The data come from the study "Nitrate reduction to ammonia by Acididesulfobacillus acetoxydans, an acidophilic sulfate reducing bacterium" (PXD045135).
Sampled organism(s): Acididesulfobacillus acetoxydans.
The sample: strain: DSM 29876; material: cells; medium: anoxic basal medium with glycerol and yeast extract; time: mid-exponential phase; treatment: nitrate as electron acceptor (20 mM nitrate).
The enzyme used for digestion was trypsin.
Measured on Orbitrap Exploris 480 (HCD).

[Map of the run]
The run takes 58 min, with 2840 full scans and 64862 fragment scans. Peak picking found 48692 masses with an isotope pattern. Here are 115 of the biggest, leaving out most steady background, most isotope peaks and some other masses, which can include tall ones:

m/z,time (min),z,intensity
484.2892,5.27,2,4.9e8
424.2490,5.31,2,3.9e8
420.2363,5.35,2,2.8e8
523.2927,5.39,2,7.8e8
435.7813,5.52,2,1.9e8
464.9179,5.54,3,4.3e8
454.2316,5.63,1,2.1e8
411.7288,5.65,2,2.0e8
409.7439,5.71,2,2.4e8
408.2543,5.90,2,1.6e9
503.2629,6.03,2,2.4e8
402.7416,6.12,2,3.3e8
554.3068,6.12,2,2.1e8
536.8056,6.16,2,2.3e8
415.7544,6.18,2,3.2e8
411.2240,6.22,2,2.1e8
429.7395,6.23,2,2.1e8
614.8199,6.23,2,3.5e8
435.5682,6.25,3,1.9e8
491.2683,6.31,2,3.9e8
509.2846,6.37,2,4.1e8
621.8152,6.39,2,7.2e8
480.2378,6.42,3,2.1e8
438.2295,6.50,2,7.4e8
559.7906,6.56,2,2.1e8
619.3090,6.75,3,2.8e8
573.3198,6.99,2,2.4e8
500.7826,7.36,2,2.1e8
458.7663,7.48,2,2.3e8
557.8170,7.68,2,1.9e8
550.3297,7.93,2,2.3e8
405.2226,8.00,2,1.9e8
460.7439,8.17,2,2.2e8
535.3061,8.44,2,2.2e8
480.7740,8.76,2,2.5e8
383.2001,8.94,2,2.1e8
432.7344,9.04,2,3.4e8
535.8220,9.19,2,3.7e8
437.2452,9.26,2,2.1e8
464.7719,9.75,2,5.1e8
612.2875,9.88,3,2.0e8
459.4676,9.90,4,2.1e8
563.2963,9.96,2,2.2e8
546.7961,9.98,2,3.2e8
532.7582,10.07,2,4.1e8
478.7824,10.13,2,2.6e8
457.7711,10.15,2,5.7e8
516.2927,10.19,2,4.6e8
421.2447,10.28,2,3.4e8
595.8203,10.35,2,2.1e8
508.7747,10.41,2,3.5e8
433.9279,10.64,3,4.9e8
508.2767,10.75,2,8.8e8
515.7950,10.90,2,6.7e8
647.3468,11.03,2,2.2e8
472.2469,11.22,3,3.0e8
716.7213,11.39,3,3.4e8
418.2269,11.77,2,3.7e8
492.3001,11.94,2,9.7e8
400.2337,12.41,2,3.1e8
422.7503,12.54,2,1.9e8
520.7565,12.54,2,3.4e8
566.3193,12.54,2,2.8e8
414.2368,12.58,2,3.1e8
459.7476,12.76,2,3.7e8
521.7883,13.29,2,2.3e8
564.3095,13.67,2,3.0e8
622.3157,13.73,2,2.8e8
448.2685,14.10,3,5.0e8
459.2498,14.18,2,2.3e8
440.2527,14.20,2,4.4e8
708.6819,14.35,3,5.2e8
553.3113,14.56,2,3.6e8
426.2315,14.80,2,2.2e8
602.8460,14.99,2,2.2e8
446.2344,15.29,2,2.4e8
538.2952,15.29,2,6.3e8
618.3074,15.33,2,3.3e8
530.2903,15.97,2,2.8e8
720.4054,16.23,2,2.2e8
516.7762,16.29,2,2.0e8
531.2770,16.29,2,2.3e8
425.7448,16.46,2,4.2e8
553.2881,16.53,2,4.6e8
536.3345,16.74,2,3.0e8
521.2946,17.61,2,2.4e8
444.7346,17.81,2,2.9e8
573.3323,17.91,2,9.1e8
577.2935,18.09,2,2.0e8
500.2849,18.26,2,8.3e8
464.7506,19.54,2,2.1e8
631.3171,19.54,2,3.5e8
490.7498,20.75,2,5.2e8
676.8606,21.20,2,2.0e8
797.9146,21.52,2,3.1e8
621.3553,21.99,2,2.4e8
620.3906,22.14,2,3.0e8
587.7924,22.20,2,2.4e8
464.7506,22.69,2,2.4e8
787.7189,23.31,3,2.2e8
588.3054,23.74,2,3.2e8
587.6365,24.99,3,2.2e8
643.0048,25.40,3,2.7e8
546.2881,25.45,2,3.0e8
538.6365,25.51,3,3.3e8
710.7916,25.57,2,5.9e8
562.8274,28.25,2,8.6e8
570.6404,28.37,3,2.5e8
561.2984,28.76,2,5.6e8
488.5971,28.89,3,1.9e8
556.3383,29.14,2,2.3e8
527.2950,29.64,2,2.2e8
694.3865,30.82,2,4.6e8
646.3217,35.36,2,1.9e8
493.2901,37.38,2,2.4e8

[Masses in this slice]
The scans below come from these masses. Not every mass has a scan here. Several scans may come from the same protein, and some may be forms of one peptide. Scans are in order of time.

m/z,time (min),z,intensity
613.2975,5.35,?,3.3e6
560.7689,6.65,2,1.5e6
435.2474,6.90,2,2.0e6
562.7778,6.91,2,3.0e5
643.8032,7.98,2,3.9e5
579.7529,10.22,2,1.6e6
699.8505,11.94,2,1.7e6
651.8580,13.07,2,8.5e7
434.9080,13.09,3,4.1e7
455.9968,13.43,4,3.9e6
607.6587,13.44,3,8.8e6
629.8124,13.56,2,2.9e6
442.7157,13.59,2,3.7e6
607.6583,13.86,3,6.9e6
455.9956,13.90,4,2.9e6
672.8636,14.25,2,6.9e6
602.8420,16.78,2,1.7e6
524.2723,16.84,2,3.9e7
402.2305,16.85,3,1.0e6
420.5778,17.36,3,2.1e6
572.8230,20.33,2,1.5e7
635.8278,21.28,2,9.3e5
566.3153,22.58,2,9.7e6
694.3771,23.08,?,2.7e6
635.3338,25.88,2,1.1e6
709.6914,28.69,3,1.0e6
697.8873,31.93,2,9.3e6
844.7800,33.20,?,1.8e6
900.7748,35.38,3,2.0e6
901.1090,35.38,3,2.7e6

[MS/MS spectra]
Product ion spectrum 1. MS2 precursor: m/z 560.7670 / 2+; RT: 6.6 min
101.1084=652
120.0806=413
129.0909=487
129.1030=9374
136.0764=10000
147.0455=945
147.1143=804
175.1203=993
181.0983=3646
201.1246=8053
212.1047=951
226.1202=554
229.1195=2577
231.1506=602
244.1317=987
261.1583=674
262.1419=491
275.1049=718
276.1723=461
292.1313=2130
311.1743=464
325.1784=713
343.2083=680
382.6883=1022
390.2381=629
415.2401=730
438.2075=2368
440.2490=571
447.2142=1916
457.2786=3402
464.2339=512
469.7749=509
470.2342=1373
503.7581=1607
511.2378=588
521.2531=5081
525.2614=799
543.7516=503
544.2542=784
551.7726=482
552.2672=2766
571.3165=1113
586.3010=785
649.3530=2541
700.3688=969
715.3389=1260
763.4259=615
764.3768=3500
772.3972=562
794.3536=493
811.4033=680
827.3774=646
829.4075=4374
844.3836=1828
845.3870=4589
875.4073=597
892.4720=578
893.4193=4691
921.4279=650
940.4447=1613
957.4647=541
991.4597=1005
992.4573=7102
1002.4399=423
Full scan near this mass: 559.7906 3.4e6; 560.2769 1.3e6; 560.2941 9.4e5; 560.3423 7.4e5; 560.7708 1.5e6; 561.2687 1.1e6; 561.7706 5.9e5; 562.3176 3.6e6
Leading candidate: YQEENPNVK
Reliability: good
Other candidates: none
Marked peaks: 101.11 is imm(K), 129.10 is y1-H2O, 136.08 is imm(Y), 147.11 is y1, 275.10 is b2-NH3, 292.13 is b2, 311.17 is int. PNV, 440.25 is y4-NH3, 457.28 is y4, 470.23 is y8-H2O 2+, 551.77 is prec-H2O 2+, 571.32 is y5, 700.37 is y6, 811.40 is y7-H2O, 829.41 is y7, 940.44 is y8-NH3, 957.46 is y8

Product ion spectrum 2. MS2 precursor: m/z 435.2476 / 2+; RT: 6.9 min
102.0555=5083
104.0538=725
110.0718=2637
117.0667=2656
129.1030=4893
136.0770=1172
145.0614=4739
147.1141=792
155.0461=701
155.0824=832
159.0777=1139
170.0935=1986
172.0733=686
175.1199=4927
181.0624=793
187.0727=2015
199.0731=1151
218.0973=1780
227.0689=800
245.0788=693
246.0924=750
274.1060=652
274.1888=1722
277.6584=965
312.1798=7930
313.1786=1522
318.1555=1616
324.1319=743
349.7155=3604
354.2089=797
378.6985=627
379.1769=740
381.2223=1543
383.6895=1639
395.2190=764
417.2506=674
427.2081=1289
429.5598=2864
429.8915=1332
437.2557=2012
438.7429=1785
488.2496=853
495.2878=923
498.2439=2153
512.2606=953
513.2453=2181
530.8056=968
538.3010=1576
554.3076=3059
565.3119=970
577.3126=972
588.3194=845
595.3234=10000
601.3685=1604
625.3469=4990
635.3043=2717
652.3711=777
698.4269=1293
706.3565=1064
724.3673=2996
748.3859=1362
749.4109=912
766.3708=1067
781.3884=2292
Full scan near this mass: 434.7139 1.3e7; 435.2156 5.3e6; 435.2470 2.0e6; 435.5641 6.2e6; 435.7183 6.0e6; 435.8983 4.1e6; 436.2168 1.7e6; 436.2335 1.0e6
Leading candidate: GNPGVAGAVK
Reliability: good
Other candidates: none
Marked peaks: 129.10 is y1-H2O, 147.11 is y1, 155.05 is b2-NH3, 172.07 is b2, 349.72 is y8 2+, 601.37 is y7, 698.43 is y8, 706.36 is b9-NH3
Looks chimeric with: SGEGTYVR (2+, m/z 434.71): 145.06 is b2, 175.12 is y1, 274.11 is b3, 274.19 is y2, 437.26 is y3, 538.30 is y4, 595.32 is y5, 724.37 is y6, 781.39 is y7

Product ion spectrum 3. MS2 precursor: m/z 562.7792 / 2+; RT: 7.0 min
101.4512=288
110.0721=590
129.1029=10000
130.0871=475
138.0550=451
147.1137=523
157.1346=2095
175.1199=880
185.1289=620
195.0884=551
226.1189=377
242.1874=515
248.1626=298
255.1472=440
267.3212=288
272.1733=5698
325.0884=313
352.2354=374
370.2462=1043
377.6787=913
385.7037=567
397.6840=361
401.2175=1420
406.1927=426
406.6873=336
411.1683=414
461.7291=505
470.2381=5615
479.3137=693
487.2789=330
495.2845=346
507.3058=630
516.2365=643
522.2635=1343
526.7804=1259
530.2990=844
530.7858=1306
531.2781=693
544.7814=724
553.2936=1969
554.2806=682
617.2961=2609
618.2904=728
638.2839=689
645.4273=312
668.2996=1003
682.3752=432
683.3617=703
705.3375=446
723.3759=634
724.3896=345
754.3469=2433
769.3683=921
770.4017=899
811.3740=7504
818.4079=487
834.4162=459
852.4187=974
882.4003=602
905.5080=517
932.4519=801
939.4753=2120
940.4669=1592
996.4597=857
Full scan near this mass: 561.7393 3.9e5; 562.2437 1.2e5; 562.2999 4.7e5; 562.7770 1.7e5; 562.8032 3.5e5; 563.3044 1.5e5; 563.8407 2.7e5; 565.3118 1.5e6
Leading candidate: KNLMGDAM[Oxidation]TK
Reliability: good
Other candidates: none
Marked peaks: 129.10 is y1-H2O, 130.09 is y1-NH3, 147.11 is y1, 226.12 is b2-NH3, 248.16 is y2, 470.24 is b4-NH3, 487.28 is b4, 638.28 is y6, 818.41 is y8-CH4SO, 882.40 is y8, 932.45 is y9-CH4SO, 996.46 is y9

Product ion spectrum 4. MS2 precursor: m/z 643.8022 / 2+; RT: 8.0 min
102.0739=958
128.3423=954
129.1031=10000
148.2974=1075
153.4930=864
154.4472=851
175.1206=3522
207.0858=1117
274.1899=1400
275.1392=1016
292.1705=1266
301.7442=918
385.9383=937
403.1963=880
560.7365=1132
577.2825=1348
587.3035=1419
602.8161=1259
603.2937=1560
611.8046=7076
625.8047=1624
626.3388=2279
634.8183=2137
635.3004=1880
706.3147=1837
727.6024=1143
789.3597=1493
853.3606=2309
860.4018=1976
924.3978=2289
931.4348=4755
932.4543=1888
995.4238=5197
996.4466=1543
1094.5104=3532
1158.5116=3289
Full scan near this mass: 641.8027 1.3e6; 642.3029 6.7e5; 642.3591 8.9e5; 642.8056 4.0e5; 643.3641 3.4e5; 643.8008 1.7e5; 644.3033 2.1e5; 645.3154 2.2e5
Leading candidate: KYAAM[Oxidation]EAEMAR
Reliability: firm
Other candidates: none
Marked peaks: 175.12 is y1, 275.14 is b2-NH3, 292.17 is b2, 577.28 is y5, 611.80 is prec-CH4SO 2+, 635.30 is prec-NH3 2+, 706.31 is y6, 789.36 is y7-CH4SO, 853.36 is y7, 860.40 is y8-CH4SO, 924.40 is y8, 931.43 is y9-CH4SO, 995.42 is y9, 1158.51 is y10

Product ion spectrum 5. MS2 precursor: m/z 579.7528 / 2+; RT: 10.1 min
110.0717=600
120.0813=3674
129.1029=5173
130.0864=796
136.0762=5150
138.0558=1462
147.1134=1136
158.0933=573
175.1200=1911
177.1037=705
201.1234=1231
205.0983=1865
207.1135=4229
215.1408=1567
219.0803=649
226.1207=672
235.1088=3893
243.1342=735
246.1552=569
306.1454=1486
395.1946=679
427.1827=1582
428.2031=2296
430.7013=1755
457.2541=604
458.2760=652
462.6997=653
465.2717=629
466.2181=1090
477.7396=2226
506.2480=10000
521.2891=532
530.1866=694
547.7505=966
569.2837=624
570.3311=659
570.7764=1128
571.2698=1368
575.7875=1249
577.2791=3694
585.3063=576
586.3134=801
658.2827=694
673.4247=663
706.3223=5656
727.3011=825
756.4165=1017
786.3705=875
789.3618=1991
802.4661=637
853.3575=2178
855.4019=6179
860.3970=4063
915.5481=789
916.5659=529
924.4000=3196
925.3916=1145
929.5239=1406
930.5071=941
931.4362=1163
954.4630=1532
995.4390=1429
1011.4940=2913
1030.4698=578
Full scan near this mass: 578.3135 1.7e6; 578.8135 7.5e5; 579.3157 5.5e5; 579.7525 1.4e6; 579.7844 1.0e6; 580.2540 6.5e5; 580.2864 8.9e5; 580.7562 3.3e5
Relative to scan 4, this peptide measures about 128.10 Da lighter. The peaks in common include that scan's y1, y5, y6, y7, y8 and y9.
Leading candidate: YAAM[Oxidation]EAEMAR
Reliability: firm
Other candidates: none
Marked peaks: 136.08 is imm(Y), 158.09 is y1-NH3, 175.12 is y1, 207.11 is a2, 219.08 is int. AM[Oxidation], 235.11 is b2, 246.16 is y2, 306.15 is b3, 427.18 is y7 2+, 430.70 is y8-CH4SO 2+, 462.70 is y8 2+, 506.25 is y4, 547.75 is prec-CH4SO 2+, 577.28 is y5, 706.32 is y6, 789.36 is y7-CH4SO, 853.36 is y7, 860.40 is y8-CH4SO, 924.40 is y8, 931.44 is y9-CH4SO, 995.44 is y9

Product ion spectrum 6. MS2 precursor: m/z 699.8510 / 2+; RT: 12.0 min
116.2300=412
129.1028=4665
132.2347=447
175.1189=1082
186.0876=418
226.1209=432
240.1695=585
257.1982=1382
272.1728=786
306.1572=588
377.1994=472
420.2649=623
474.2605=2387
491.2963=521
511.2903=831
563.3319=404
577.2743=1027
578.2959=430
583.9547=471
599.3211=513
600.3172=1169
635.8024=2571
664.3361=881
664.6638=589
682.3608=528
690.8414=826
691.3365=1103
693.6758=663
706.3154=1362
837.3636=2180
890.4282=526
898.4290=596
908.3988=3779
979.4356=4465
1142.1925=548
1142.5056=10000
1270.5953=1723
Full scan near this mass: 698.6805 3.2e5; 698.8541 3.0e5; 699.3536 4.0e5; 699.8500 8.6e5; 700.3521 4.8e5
Relative to scan 4, this peptide measures about 112.10 Da heavier. Shared peaks include scan 4's y1, y5 and y6. Moved by the same mass: that scan's y10 to 1270.60 (y11 here).
Leading candidate: KKYAAMEAEMAR
Reliability: firm
Other candidates: none
Marked peaks: 175.12 is y1, 240.17 is b2-NH3, 257.20 is b2, 377.20 is y3, 420.26 is b3, 491.30 is b4, 577.27 is y5, 635.80 is y11 2+, 690.84 is prec-H2O 2+, 691.34 is prec-NH3 2+, 706.32 is y6, 837.36 is y7, 908.40 is y8, 979.44 is y9, 1142.51 is y10, 1270.60 is y11

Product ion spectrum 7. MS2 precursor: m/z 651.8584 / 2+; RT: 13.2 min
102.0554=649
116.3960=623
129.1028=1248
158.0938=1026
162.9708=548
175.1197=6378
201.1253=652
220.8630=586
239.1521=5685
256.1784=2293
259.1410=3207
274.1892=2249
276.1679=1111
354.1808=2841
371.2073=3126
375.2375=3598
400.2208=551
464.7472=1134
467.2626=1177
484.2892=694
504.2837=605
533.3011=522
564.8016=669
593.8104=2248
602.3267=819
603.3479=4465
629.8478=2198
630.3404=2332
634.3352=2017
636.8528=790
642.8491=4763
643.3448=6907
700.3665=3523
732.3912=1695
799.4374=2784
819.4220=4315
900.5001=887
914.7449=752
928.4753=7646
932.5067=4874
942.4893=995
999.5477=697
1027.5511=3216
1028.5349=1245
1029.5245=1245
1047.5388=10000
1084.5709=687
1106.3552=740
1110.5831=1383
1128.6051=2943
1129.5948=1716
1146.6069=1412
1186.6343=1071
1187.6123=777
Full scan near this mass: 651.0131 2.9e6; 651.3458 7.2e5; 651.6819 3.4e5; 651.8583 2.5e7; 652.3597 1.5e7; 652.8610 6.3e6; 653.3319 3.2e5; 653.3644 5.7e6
Leading candidate: VRDLSEVEVTR
Reliability: firm
Other candidates: none
Marked peaks: 102.06 is imm(E), 158.09 is y1-NH3, 175.12 is y1, 201.13 is int. LS, 239.15 is b2-NH3, 256.18 is b2, 259.14 is y2-NH3, 276.17 is y2, 354.18 is b3-NH3, 371.21 is b3, 375.24 is y3, 400.22 is b7 2+, 464.75 is b8 2+, 467.26 is b4-NH3, 484.29 is b4, 504.28 is y4, 564.80 is b10 2+, 593.81 is y10-NH3 2+, 602.33 is y10 2+, 603.35 is y5, 642.85 is prec-H2O 2+, 643.34 is prec-NH3 2+, 700.37 is b6, 732.39 is y6, 799.44 is b7, 819.42 is y7, 928.48 is b8, 932.51 is y8, 999.55 is a9, 1027.55 is b9, 1029.52 is y9-H2O, 1047.54 is y9, 1110.58 is b10-H2O, 1128.61 is b10, 1186.63 is y10-NH3

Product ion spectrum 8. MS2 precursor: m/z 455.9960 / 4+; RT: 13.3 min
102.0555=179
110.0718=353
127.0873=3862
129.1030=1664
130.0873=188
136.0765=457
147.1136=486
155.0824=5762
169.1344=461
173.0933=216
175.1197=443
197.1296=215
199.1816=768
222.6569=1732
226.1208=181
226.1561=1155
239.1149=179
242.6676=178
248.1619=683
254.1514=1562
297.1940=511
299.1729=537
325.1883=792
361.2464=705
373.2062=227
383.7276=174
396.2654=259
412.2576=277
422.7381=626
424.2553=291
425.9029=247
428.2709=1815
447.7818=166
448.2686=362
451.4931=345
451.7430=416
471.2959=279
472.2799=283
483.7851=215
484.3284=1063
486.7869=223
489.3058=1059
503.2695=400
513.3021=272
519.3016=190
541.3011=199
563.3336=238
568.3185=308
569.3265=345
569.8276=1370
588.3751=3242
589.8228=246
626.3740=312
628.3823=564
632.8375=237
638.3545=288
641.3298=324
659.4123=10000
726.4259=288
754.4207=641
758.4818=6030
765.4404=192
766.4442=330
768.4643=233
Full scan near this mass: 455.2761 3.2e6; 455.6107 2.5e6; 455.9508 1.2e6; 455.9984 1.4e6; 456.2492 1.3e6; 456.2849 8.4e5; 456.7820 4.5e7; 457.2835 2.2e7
Leading candidate: EAIDKEYKVEGDLRR
Reliability: good
Other candidates: none
Marked peaks: 102.06 is a1, 136.08 is imm(Y), 173.09 is a2, 175.12 is y1, 222.66 is y3 2+, 373.21 is y6 2+, 422.74 is y7 2+, 451.49 is prec-H2O 4+, 451.74 is prec-NH3 4+, 486.79 is y8 2+, 503.27 is y12 3+, 568.32 is y9 2+, 632.84 is y10 2+
Looks chimeric with: GPVAVQLTK (2+, m/z 456.78): 147.11 is y1, 155.08 is b2, 248.16 is y2, 254.15 is b3, 325.19 is b4, 361.25 is y3, 424.26 is b5, 489.31 is y4, 588.38 is y5, 659.41 is y6, 758.48 is y7

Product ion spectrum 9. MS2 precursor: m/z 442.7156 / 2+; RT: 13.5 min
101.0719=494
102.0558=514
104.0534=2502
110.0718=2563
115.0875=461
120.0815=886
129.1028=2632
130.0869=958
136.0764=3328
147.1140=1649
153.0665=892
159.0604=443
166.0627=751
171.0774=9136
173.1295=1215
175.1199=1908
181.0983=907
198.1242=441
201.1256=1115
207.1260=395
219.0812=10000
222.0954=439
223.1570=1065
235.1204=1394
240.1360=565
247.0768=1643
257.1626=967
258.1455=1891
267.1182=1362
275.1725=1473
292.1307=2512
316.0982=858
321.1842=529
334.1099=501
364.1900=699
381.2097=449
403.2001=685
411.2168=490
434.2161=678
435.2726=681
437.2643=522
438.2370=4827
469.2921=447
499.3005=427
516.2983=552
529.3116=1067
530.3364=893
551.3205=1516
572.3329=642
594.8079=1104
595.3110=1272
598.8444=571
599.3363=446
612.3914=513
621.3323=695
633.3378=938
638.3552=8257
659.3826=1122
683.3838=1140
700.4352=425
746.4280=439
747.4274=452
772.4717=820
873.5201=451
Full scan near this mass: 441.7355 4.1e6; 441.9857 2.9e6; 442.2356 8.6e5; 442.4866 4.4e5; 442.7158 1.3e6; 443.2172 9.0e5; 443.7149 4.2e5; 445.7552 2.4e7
Leading candidate: DMSIYQK
Reliability: firm
Other candidates: none
Marked peaks: 101.07 is imm(Q), 104.05 is imm(M), 129.10 is y1-H2O, 130.09 is y1-NH3, 136.08 is imm(Y), 147.11 is y1, 173.13 is int. SI-CO, 201.13 is int. SI, 219.08 is a2, 247.08 is b2, 257.16 is y2-H2O, 258.15 is y2-NH3, 275.17 is y2, 292.13 is int. YQ, 316.10 is b3-H2O, 334.11 is b3, 364.19 is int. SIY, 438.24 is y3, 551.32 is y4, 621.33 is y5-NH3, 638.36 is y5

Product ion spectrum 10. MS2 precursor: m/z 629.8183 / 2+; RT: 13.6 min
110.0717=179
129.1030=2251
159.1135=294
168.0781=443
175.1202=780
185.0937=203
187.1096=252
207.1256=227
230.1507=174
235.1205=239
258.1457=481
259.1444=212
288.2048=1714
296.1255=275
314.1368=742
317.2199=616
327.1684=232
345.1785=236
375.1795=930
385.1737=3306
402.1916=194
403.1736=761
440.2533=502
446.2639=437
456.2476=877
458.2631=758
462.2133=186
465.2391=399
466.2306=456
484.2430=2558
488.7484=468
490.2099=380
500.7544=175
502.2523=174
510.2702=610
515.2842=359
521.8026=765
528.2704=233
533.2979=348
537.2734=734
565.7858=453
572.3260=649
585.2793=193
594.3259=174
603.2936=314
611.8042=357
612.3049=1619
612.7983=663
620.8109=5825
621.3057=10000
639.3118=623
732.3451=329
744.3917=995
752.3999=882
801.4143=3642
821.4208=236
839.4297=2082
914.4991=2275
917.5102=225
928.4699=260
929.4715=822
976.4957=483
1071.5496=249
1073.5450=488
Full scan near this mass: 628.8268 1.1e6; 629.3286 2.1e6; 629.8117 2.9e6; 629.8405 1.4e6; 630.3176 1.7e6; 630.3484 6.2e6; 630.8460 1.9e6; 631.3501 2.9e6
Leading candidate: QGPHSLESFTR
Reliability: firm
Other candidates: none
Marked peaks: 110.07 is imm(H), 168.08 is b2-H2O, 175.12 is y1, 207.13 is int. PH-CO, 235.12 is int. PH, 259.14 is y2-NH3, 375.18 is b7 2+, 402.19 is b4-H2O, 403.17 is b4-NH3, 488.75 is y8 2+, 490.21 is b5-NH3, 510.27 is y4, 528.27 is y9-H2O 2+, 537.27 is y9 2+, 565.79 is y10 2+, 603.29 is b6-NH3, 620.81 is prec-H2O 2+, 621.31 is prec-NH3 2+, 639.31 is y5, 732.35 is b7-NH3, 752.40 is y6, 821.42 is y7-H2O, 839.43 is y7, 976.50 is y8, 1073.55 is y9
Looks chimeric with: DTKLGPEEITR (2+, m/z 629.84): 345.18 is b3, 458.26 is b4, 515.28 is b5, 744.39 is y6, 801.41 is y7, 914.50 is y8

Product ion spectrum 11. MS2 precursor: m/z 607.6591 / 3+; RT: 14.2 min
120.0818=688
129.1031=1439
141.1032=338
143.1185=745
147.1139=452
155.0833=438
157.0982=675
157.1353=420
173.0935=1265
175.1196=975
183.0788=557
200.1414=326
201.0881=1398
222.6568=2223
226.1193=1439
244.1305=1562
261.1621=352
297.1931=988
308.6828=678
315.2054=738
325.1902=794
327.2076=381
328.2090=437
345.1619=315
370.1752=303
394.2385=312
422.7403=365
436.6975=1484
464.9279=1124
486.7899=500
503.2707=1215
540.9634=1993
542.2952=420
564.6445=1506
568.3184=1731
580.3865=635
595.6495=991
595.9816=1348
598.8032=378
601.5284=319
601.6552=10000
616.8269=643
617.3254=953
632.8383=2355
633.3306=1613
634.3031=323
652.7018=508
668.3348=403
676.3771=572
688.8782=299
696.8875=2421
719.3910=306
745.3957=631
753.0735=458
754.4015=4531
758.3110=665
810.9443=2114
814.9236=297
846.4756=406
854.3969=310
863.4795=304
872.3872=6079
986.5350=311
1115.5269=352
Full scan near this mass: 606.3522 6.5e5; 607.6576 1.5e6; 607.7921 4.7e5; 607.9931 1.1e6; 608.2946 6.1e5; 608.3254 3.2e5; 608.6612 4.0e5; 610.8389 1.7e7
Same neutral mass as scan 8, at another charge. The peaks in common include that scan's y1, y3 2+, y7 2+, y8 2+, y9 2+, y10 2+ and y12 3+.
Leading candidate: EAIDKEYKVEGDLRR
Reliability: firm
Other candidates: none
Marked peaks: 173.09 is a2, 175.12 is y1, 183.08 is b2-H2O, 201.09 is b2, 222.66 is y3 2+, 244.13 is int. DK, 308.68 is y5 2+, 422.74 is y7 2+, 486.79 is y8 2+, 503.27 is y12 3+, 540.96 is y13 3+, 564.64 is y14 3+, 568.32 is y9 2+, 601.66 is prec-H2O 3+, 632.84 is y10 2+, 668.33 is b6-H2O, 696.89 is y11 2+, 745.40 is y6, 754.40 is y12 2+, 810.94 is y13 2+, 814.92 is b14-H2O 2+

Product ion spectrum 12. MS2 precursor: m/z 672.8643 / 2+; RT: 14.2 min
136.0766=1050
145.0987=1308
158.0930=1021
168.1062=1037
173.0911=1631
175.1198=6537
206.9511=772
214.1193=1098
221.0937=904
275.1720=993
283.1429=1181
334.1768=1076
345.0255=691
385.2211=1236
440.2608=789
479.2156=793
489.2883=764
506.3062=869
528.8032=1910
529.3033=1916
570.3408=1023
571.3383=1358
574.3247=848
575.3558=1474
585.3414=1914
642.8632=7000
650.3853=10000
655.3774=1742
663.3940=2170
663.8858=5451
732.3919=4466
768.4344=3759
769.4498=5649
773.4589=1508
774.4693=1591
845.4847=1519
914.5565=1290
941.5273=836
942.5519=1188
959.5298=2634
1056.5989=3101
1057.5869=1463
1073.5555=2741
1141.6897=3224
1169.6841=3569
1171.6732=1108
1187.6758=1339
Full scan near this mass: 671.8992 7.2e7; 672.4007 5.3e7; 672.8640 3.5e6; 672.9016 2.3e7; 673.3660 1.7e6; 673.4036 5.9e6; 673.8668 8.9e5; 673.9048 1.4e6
Leading candidate: TAVNNLSAEGIQK
Reliability: firm
Other candidates: none
Marked peaks: 145.10 is a2, 173.09 is b2, 275.17 is y2, 574.32 is y5, 732.39 is y7, 845.48 is y8, 959.53 is y9, 1073.56 is y10

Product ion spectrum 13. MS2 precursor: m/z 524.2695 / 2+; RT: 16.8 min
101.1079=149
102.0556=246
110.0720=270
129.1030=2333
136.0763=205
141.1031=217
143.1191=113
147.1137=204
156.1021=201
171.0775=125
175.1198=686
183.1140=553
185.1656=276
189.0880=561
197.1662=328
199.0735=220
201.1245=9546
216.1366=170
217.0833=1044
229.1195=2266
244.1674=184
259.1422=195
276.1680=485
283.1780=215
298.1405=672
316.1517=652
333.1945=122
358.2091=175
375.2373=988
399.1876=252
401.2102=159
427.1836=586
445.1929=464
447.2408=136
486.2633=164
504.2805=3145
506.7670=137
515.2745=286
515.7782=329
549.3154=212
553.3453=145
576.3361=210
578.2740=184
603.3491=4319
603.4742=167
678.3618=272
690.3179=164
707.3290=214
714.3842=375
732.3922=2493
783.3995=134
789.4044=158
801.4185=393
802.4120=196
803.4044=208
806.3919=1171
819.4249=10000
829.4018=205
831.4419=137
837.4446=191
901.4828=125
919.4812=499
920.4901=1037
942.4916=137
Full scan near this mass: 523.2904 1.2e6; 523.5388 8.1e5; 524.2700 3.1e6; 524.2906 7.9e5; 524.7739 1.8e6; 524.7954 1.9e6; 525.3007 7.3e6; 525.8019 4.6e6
Compared with scan 7, this peptide measures about 255.18 Da lighter. The peaks in common include scan 7's y1, y2, y3, y4, y5, y6 and y7. Shifted by that mass: that scan's b6 to 445.19 (b4 here).
Leading candidate: DLSEVEVTR
Reliability: good
Other candidates: none
Marked peaks: 102.06 is imm(E), 175.12 is y1, 189.09 is int. SE-CO, 199.07 is int. SE-H2O, 201.12 is a2, 217.08 is int. SE, 229.12 is b2, 259.14 is y2-NH3, 276.17 is y2, 298.14 is b3-H2O, 316.15 is b3, 358.21 is y3-NH3, 375.24 is y3, 401.21 is y7-H2O 2+, 427.18 is b4-H2O, 445.19 is b4, 504.28 is y4, 603.35 is y5, 714.38 is y6-H2O, 732.39 is y6, 801.42 is y7-H2O, 819.42 is y7

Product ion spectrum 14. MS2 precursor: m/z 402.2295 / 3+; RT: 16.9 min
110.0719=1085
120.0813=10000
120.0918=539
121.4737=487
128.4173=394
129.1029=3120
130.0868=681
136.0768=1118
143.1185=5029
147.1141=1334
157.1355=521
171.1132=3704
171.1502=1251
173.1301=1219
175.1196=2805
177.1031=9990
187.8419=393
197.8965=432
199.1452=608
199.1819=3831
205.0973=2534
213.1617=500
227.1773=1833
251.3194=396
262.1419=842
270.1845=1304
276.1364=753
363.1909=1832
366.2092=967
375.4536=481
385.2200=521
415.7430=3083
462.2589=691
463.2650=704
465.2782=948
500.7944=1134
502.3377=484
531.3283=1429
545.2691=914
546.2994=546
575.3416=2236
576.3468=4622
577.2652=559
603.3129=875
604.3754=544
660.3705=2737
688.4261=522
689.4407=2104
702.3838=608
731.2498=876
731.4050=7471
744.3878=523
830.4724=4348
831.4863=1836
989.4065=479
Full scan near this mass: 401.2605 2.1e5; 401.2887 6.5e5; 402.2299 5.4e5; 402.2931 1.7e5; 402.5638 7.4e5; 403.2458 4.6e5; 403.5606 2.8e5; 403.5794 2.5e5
Leading candidate: GFAVVAEEVRK
Reliability: firm
Other candidates: none
Marked peaks: 120.08 is imm(F), 129.10 is y1-H2O, 130.09 is y1-NH3, 143.12 is int. AV-CO, 147.11 is y1, 171.11 is int. AV, 171.15 is int. VV-CO, 177.10 is a2, 199.15 is int. VV, 205.10 is b2, 270.18 is int. AVV, 276.14 is b3, 366.21 is y6 2+, 385.22 is int. EVR, 415.74 is y7 2+, 465.28 is y8 2+, 500.79 is y9 2+, 531.33 is y4, 660.37 is y5, 731.41 is y6, 830.47 is y7

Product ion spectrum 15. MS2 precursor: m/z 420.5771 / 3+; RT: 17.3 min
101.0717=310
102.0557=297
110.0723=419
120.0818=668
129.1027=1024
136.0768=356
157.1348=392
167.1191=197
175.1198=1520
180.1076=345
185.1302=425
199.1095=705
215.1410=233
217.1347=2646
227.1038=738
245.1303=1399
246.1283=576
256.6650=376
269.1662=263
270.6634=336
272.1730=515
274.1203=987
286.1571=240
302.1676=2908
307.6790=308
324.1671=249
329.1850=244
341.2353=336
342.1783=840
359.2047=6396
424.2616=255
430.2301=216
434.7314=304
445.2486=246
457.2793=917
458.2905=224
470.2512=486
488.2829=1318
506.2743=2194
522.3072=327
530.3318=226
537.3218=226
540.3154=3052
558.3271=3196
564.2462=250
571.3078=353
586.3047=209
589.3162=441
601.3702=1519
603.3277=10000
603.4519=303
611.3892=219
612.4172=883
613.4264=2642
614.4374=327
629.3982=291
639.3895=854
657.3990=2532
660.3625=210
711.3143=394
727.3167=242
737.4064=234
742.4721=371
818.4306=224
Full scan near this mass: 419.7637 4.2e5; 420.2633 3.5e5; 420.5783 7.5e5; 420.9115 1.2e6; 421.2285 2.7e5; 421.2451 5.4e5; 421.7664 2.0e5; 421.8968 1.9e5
Leading candidate: KSLGATVPFPSR
Reliability: firm
Other candidates: none
Marked peaks: 120.08 is imm(F), 175.12 is y1, 180.11 is y3 2+, 199.11 is b2-NH3, 245.13 is y4-NH3 2+, 270.66 is b6-H2O 2+, 302.17 is y5 2+, 329.19 is int. SLGA, 342.18 is y3-NH3, 359.20 is y3, 445.25 is int. TVPF, 457.28 is b5, 506.27 is y4, 530.33 is a6, 540.32 is b6-H2O, 558.33 is b6, 586.30 is y5-NH3, 603.33 is y5, 629.40 is a7, 639.39 is b7-H2O, 657.40 is b7

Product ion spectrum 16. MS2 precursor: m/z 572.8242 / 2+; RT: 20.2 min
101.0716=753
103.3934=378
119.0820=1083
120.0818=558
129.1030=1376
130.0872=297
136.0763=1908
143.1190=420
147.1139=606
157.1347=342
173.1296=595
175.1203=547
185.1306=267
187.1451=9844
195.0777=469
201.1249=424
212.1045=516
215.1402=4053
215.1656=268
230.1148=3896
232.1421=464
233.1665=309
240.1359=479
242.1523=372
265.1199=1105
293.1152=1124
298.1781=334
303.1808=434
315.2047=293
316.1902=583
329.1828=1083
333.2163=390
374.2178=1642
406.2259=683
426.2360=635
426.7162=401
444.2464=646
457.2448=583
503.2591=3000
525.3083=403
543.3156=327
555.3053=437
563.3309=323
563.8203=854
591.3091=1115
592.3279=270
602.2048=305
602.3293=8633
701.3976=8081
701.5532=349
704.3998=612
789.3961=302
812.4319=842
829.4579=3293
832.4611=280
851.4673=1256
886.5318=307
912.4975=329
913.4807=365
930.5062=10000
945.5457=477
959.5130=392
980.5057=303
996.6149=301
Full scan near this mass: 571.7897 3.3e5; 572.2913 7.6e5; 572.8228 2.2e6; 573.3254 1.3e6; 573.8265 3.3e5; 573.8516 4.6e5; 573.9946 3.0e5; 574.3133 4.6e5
Leading candidate: TITQVVEAAGR
Reliability: firm
Other candidates: none
Marked peaks: 101.07 is imm(Q), 175.12 is y1, 187.15 is a2, 212.10 is int. TQ-H2O, 215.14 is b2, 230.11 is int. TQ, 232.14 is y2, 298.18 is b3-H2O, 303.18 is y3, 316.19 is b3, 329.18 is int. TQV, 374.22 is y4, 406.23 is y8-H2O 2+, 426.24 is b4-H2O, 444.25 is b4, 457.24 is y9-NH3 2+, 503.26 is y5, 525.31 is b5-H2O, 543.32 is b5, 563.82 is prec-H2O 2+, 602.33 is y6, 701.40 is y7, 812.43 is y8-NH3, 829.46 is y8, 912.50 is y9-H2O, 913.48 is y9-NH3, 930.51 is y9
Looks chimeric with: YEFIGNSSVK (2+, m/z 572.29): 147.11 is y1, 293.12 is b2, 333.22 is y3, 591.31 is y6, 704.40 is y7, 851.47 is y8, 980.51 is y9

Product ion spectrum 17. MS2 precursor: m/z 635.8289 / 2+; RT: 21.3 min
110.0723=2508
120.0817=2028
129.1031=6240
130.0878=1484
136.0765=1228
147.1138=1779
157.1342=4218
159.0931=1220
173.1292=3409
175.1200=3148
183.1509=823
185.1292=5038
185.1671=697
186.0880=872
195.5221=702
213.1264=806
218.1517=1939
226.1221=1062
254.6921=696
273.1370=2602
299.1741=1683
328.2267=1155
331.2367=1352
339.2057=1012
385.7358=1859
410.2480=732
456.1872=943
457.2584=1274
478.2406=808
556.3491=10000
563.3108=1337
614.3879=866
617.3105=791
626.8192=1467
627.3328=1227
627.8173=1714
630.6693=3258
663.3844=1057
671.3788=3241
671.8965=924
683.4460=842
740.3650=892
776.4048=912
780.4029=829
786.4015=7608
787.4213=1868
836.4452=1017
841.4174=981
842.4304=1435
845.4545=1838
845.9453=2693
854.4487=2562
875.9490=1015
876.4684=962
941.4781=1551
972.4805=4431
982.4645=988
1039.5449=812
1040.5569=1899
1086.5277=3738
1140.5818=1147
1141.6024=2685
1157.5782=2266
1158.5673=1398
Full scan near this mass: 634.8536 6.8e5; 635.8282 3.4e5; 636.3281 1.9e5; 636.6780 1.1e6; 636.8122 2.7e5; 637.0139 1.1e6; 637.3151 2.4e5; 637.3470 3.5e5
Leading candidate: IANWDDPQIAK
Reliability: firm
Other candidates: none
Marked peaks: 129.10 is y1-H2O, 130.09 is y1-NH3, 147.11 is y1, 157.13 is a2, 159.09 is imm(W), 185.13 is b2, 186.09 is int. AN, 218.15 is y2, 226.12 is int. PQ, 299.17 is b3, 331.24 is y3, 339.21 is int. PQI, 556.35 is y5, 626.82 is prec-H2O 2+, 671.38 is y6, 786.40 is y7, 972.48 is y8, 1086.53 is y9, 1157.58 is y10

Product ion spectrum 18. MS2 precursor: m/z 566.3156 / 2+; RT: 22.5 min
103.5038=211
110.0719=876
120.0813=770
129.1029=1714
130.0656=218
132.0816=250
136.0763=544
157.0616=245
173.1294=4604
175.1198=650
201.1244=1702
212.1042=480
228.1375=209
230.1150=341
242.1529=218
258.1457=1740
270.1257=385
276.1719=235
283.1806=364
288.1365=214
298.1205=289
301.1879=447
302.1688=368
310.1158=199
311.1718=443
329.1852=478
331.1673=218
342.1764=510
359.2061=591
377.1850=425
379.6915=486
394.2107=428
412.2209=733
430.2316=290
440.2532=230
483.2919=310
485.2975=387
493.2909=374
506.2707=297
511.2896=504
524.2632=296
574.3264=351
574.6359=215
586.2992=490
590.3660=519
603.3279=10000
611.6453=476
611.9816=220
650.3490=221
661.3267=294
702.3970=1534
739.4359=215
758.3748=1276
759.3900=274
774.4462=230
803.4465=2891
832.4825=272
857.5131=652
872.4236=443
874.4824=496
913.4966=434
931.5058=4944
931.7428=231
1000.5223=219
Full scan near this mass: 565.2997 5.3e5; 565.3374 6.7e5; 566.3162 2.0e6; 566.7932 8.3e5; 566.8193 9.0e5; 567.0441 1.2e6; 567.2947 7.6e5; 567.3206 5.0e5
Relative to scan 15, the neutral mass is about 128.09 Da lighter. Recurring here: scan 15's y1, y3, y4, y5 and y5 2+. Shifted by that mass: scan 15's b5 to 329.19 (b4 here), b6 to 430.23 (b5 here).
Leading candidate: SLGATVPFPSR
Reliability: firm
Other candidates: none
Marked peaks: 120.08 is imm(F), 173.13 is a2, 175.12 is y1, 201.12 is b2, 212.10 is int. GAT-H2O, 230.12 is int. GAT, 242.15 is int. LGA, 258.15 is b3, 301.19 is a4, 302.17 is y5 2+, 311.17 is b4-H2O, 329.19 is b4, 342.18 is y3-NH3, 359.21 is y3, 412.22 is b5-H2O, 430.23 is b5, 506.27 is y4, 511.29 is b6-H2O, 586.30 is y5-NH3, 603.33 is y5, 702.40 is y6, 803.45 is y7, 874.48 is y8, 913.50 is y9-H2O, 931.51 is y9
Looks chimeric with: EWVQGDHLTVVKNPHYWR (4+, m/z 566.79): 524.26 is y3, 661.33 is y4, 758.37 is y5, 872.42 is y6, 1000.52 is y7

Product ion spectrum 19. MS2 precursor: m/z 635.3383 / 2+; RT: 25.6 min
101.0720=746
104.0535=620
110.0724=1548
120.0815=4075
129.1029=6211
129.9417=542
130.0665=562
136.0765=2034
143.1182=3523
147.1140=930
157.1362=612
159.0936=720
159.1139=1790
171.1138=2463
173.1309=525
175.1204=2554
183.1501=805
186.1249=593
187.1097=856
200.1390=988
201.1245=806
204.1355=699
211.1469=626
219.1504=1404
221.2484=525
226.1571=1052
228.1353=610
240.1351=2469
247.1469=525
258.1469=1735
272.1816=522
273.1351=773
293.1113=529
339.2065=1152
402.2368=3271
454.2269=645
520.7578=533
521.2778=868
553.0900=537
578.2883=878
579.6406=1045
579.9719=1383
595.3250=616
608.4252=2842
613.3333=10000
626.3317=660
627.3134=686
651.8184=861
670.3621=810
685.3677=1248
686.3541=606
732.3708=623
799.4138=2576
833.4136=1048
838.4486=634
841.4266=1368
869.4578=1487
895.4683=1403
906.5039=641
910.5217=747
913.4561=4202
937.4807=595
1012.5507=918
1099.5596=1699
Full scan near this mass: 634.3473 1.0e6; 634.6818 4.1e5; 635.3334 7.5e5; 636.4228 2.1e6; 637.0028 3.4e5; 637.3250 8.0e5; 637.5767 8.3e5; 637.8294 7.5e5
Leading candidate: GISVNWPNPTGK
Reliability: firm
Other candidates: none
Marked peaks: 129.10 is y1-H2O, 143.12 is a2, 147.11 is y1, 159.09 is imm(W), 171.11 is b2, 173.13 is int. IS-CO, 186.12 is y2-H2O, 187.11 is y2-NH3, 201.12 is int. IS, 204.14 is y2, 240.14 is b3-H2O, 258.15 is b3, 339.21 is b4-H2O, 402.24 is y4, 595.33 is y6-H2O, 613.33 is y6, 626.33 is prec-H2O 2+, 799.41 is y7, 913.46 is y8, 1099.56 is y10

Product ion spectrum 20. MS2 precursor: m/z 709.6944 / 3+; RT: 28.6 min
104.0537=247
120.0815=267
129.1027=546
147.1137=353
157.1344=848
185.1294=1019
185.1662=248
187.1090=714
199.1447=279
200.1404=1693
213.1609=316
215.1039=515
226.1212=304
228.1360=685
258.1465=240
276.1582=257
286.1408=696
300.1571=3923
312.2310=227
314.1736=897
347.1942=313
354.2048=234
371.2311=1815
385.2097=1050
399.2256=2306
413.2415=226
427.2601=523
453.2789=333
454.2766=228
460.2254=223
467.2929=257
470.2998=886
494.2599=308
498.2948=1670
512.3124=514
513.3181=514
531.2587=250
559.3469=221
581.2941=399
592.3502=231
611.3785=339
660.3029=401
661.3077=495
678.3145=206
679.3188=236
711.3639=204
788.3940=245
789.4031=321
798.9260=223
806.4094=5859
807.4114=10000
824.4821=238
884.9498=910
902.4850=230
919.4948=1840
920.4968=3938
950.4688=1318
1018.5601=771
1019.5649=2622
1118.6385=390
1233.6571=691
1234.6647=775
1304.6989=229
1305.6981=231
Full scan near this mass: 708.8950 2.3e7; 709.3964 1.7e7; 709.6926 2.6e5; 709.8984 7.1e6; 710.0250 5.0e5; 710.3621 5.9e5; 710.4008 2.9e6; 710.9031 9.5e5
Leading candidate: NLMGDAMTKYEKADGILEK
Reliability: good
Other candidates: none
Marked peaks: 104.05 is imm(M), 129.10 is y1-H2O, 147.11 is y1, 200.14 is a2, 228.14 is b2, 258.15 is y2-H2O, 276.16 is y2, 371.23 is y3-H2O, 559.35 is y5, 798.93 is y14 2+, 884.95 is y16 2+, 950.47 is y17 2+
Looks chimeric with: LADVVLPGASFAEK (2+, m/z 708.90): 185.13 is b2, 300.16 is b3, 347.19 is y3, 399.23 is b4, 498.29 is b5, 581.29 is y5, 611.38 is b6, 806.41 is y8, 919.49 is y9, 1018.56 is y10

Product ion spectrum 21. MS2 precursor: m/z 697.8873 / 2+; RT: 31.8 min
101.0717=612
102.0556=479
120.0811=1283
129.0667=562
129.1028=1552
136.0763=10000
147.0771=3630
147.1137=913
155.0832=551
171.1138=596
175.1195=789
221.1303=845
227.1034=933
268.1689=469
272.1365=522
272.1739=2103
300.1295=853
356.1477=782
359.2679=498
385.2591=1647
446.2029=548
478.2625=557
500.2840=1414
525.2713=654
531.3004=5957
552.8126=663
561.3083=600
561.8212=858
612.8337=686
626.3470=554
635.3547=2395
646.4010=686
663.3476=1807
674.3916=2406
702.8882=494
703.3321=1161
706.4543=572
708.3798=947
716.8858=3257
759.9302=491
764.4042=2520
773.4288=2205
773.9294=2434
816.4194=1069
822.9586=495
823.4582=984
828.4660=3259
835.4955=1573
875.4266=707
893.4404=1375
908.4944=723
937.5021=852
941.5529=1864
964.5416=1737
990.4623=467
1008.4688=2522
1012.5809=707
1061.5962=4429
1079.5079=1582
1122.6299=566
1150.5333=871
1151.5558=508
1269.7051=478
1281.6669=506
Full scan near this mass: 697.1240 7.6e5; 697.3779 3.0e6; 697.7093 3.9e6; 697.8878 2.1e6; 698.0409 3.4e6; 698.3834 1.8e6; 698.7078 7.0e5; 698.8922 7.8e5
Leading candidate: LGYPEEYALLVK
Reliability: firm
Other candidates: none
Marked peaks: 102.06 is imm(E), 129.10 is y1-H2O, 136.08 is imm(Y), 147.11 is y1, 171.11 is b2, 356.15 is int. PEE, 359.27 is y3, 531.30 is y9 2+, 612.83 is y10 2+, 703.33 is int. PEEYAL, 706.45 is y6, 835.50 is y7, 964.54 is y8, 1061.60 is y9

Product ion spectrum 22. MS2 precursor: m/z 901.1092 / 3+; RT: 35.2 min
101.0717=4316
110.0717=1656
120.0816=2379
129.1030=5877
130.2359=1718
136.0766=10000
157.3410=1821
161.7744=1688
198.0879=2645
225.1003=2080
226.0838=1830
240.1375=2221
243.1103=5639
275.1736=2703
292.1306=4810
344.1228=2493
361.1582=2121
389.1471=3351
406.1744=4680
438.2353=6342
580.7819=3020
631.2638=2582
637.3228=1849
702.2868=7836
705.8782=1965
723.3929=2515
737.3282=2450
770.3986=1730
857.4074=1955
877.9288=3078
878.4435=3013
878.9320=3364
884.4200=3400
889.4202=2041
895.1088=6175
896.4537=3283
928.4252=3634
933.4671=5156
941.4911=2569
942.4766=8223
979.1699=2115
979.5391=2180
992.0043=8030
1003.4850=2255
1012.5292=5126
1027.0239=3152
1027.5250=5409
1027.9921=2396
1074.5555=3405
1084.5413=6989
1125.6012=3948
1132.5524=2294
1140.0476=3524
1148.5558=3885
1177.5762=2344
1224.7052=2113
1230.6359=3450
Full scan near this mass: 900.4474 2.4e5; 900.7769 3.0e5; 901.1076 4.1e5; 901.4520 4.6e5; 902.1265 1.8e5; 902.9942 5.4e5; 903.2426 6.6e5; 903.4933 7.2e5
Leading candidate: QNYQNAVQSEEN[Deamidated]AVIKDMSIYQK
Reliability: good
Other candidates: none
Marked peaks: 101.07 is a1, 129.10 is y1-H2O, 136.08 is imm(Y), 225.10 is b2-H2O, 226.08 is b2-NH3, 243.11 is b2, 275.17 is y2, 292.13 is int. YQ, 389.15 is b3-NH3, 406.17 is b3, 438.24 is y3, 631.26 is b5-NH3, 702.29 is b6-NH3, 705.88 is y12 2+, 770.40 is y13 2+, 878.44 is y15 2+, 884.42 is y7, 895.11 is prec-H2O 3+, 928.43 is b8-H2O, 933.47 is y16-H2O 2+, 942.48 is y16 2+, 992.00 is y17 2+, 1012.53 is y8, 1027.53 is y18 2+, 1084.54 is y19 2+, 1125.60 is y9, 1132.55 is b20 2+, 1140.05 is y20-NH3 2+, 1148.56 is y20 2+

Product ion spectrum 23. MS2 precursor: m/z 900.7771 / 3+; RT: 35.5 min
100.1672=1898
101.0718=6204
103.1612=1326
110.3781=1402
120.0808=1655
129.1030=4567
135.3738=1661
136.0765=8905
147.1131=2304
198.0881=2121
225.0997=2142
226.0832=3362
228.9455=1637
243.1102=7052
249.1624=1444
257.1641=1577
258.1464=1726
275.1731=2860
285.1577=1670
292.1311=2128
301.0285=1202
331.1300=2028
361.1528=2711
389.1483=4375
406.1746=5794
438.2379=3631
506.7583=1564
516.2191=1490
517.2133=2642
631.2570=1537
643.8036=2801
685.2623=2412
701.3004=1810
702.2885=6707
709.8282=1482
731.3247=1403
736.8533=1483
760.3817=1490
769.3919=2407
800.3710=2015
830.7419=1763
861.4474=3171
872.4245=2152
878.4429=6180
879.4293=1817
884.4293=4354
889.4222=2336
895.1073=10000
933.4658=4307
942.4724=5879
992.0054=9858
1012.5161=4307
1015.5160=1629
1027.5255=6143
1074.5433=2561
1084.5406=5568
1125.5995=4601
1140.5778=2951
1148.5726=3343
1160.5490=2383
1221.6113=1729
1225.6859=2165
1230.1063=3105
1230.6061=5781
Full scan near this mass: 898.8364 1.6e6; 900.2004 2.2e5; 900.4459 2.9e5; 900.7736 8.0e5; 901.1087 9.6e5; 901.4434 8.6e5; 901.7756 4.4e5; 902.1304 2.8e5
Against scan 22, this peptide measures about 1.00 Da lighter. Recurring here: scan 22's b2, b3, y2, y3, y7, y8 and y9.
Leading candidate: QNYQNAVQSEENAVIKDMSIYQK
Reliability: good
Other candidates: none
Marked peaks: 101.07 is a1, 129.10 is y1-H2O, 136.08 is imm(Y), 147.11 is y1, 225.10 is b2-H2O, 226.08 is b2-NH3, 243.11 is b2, 257.16 is y2-H2O, 258.15 is y2-NH3, 275.17 is y2, 285.16 is int. NAV, 292.13 is int. YQ, 389.15 is b3-NH3, 406.17 is b3, 438.24 is y3, 506.76 is y8 2+, 516.22 is b4-H2O, 517.21 is b4-NH3, 631.26 is b5-NH3, 701.30 is b6-H2O, 702.29 is b6-NH3, 769.39 is y6, 800.37 is b7-H2O, 884.43 is y7, 895.11 is prec-NH3 3+, 933.47 is y16-NH3 2+, 1012.52 is y8, 1125.60 is y9

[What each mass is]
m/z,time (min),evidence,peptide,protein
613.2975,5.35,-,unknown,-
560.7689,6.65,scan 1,YQEENPNVK,Phosphate-binding protein (A0A8S0X3W3)
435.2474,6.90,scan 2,GNPGVAGAVK,Phosphate-binding protein (A0A8S0X3W3)
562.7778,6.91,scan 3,KNLMGDAM[Oxidation]TK,Methyl-accepting chemotaxis (MCP) signaling domain protein (A0A8S0VVJ5)
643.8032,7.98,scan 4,KYAAM[Oxidation]EAEMAR,Formiminotransferase-cyclodeaminase protein (A0A8S0WLW6)
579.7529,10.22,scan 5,YAAM[Oxidation]EAEMAR,Formiminotransferase-cyclodeaminase protein (A0A8S0WLW6)
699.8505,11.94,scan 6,KKYAAMEAEMAR,Formiminotransferase-cyclodeaminase protein (A0A8S0WLW6)
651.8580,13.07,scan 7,VRDLSEVEVTR,rpsM
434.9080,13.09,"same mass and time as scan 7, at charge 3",VRDLSEVEVTR,rpsM
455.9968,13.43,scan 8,EAIDKEYKVEGDLRR,rpsM
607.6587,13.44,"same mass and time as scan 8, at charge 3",EAIDKEYKVEGDLRR,rpsM
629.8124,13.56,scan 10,QGPHSLESFTR,3-hydroxyacyl-CoA dehydrogenase type-2 (A0A8S0WY48)
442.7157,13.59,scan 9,DMSIYQK,Methyl-accepting chemotaxis (MCP) signaling domain protein (A0A8S0VVJ5)
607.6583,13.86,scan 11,EAIDKEYKVEGDLRR,rpsM
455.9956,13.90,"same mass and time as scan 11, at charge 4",EAIDKEYKVEGDLRR,rpsM
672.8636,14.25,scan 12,TAVNNLSAEGIQK,UDP-N-acetylglucosamine 2-epimerase (Non-hydrolysing) (A0A8S0WKV1)
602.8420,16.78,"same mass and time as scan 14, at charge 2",GFAVVAEEVRK,Methyl-accepting chemotaxis (MCP) signaling domain protein (A0A8S0VVJ5)
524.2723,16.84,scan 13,DLSEVEVTR,rpsM
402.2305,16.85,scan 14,GFAVVAEEVRK,Methyl-accepting chemotaxis (MCP) signaling domain protein (A0A8S0VVJ5)
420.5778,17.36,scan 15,KSLGATVPFPSR,3-hydroxyacyl-CoA dehydrogenase type-2 (A0A8S0WY48)
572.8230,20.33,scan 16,TITQVVEAAGR,Methyl-accepting chemotaxis (MCP) signaling domain protein (A0A8S0VVJ5)
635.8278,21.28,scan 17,IANWDDPQIAK,Phosphate-binding protein (A0A8S0X3W3)
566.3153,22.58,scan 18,SLGATVPFPSR,3-hydroxyacyl-CoA dehydrogenase type-2 (A0A8S0WY48)
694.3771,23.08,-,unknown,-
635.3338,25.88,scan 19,GISVNWPNPTGK,Phosphate-binding protein (A0A8S0X3W3)
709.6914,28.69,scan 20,NLMGDAMTKYEKADGILEK,Methyl-accepting chemotaxis (MCP) signaling domain protein (A0A8S0VVJ5)
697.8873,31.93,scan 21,LGYPEEYALLVK,3-hydroxyacyl-CoA dehydrogenase type-2 (A0A8S0WY48)
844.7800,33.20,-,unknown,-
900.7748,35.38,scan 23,QNYQNAVQSEENAVIKDMSIYQK,Methyl-accepting chemotaxis (MCP) signaling domain protein (A0A8S0VVJ5)
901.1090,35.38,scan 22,QNYQNAVQSEEN[Deamidated]AVIKDMSIYQK,Methyl-accepting chemotaxis (MCP) signaling domain protein (A0A8S0VVJ5)

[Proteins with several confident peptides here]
- Scans 1, 2, 17 and 19: 4 peptides of Phosphate-binding protein (DEACI_0982, A0A8S0X3W3). These scans cover residues 65-73, 153-163, 208-219 and 225-234 of its 369 residues.
- Scans 3, 9, 14, 16, 20, 22 and 23: 6 peptides of Methyl-accepting chemotaxis (MCP) signaling domain protein (DEACI_0269, A0A8S0VVJ5). These scans cover residues 85-107, 149-168, 269-279 and 426-436 of its 576 residues.
- Scans 4, 5 and 6: 3 peptides of Formiminotransferase-cyclodeaminase protein (DEACI_0866, A0A8S0WLW6). These scans cover residues 49-60 of its 208 residues.
- Scans 7, 8, 11 and 13: 3 peptides of Small ribosomal subunit protein uS13 (rpsM, A0A8S0Y203). These scans cover residues 37-47 and 50-64 of its 115 residues.
- Scans 10, 15, 18 and 21: 4 peptides of 3-hydroxyacyl-CoA dehydrogenase type-2 (DEACI_1945, A0A8S0WY48). These scans cover residues 99-109 and 208-231 of its 255 residues.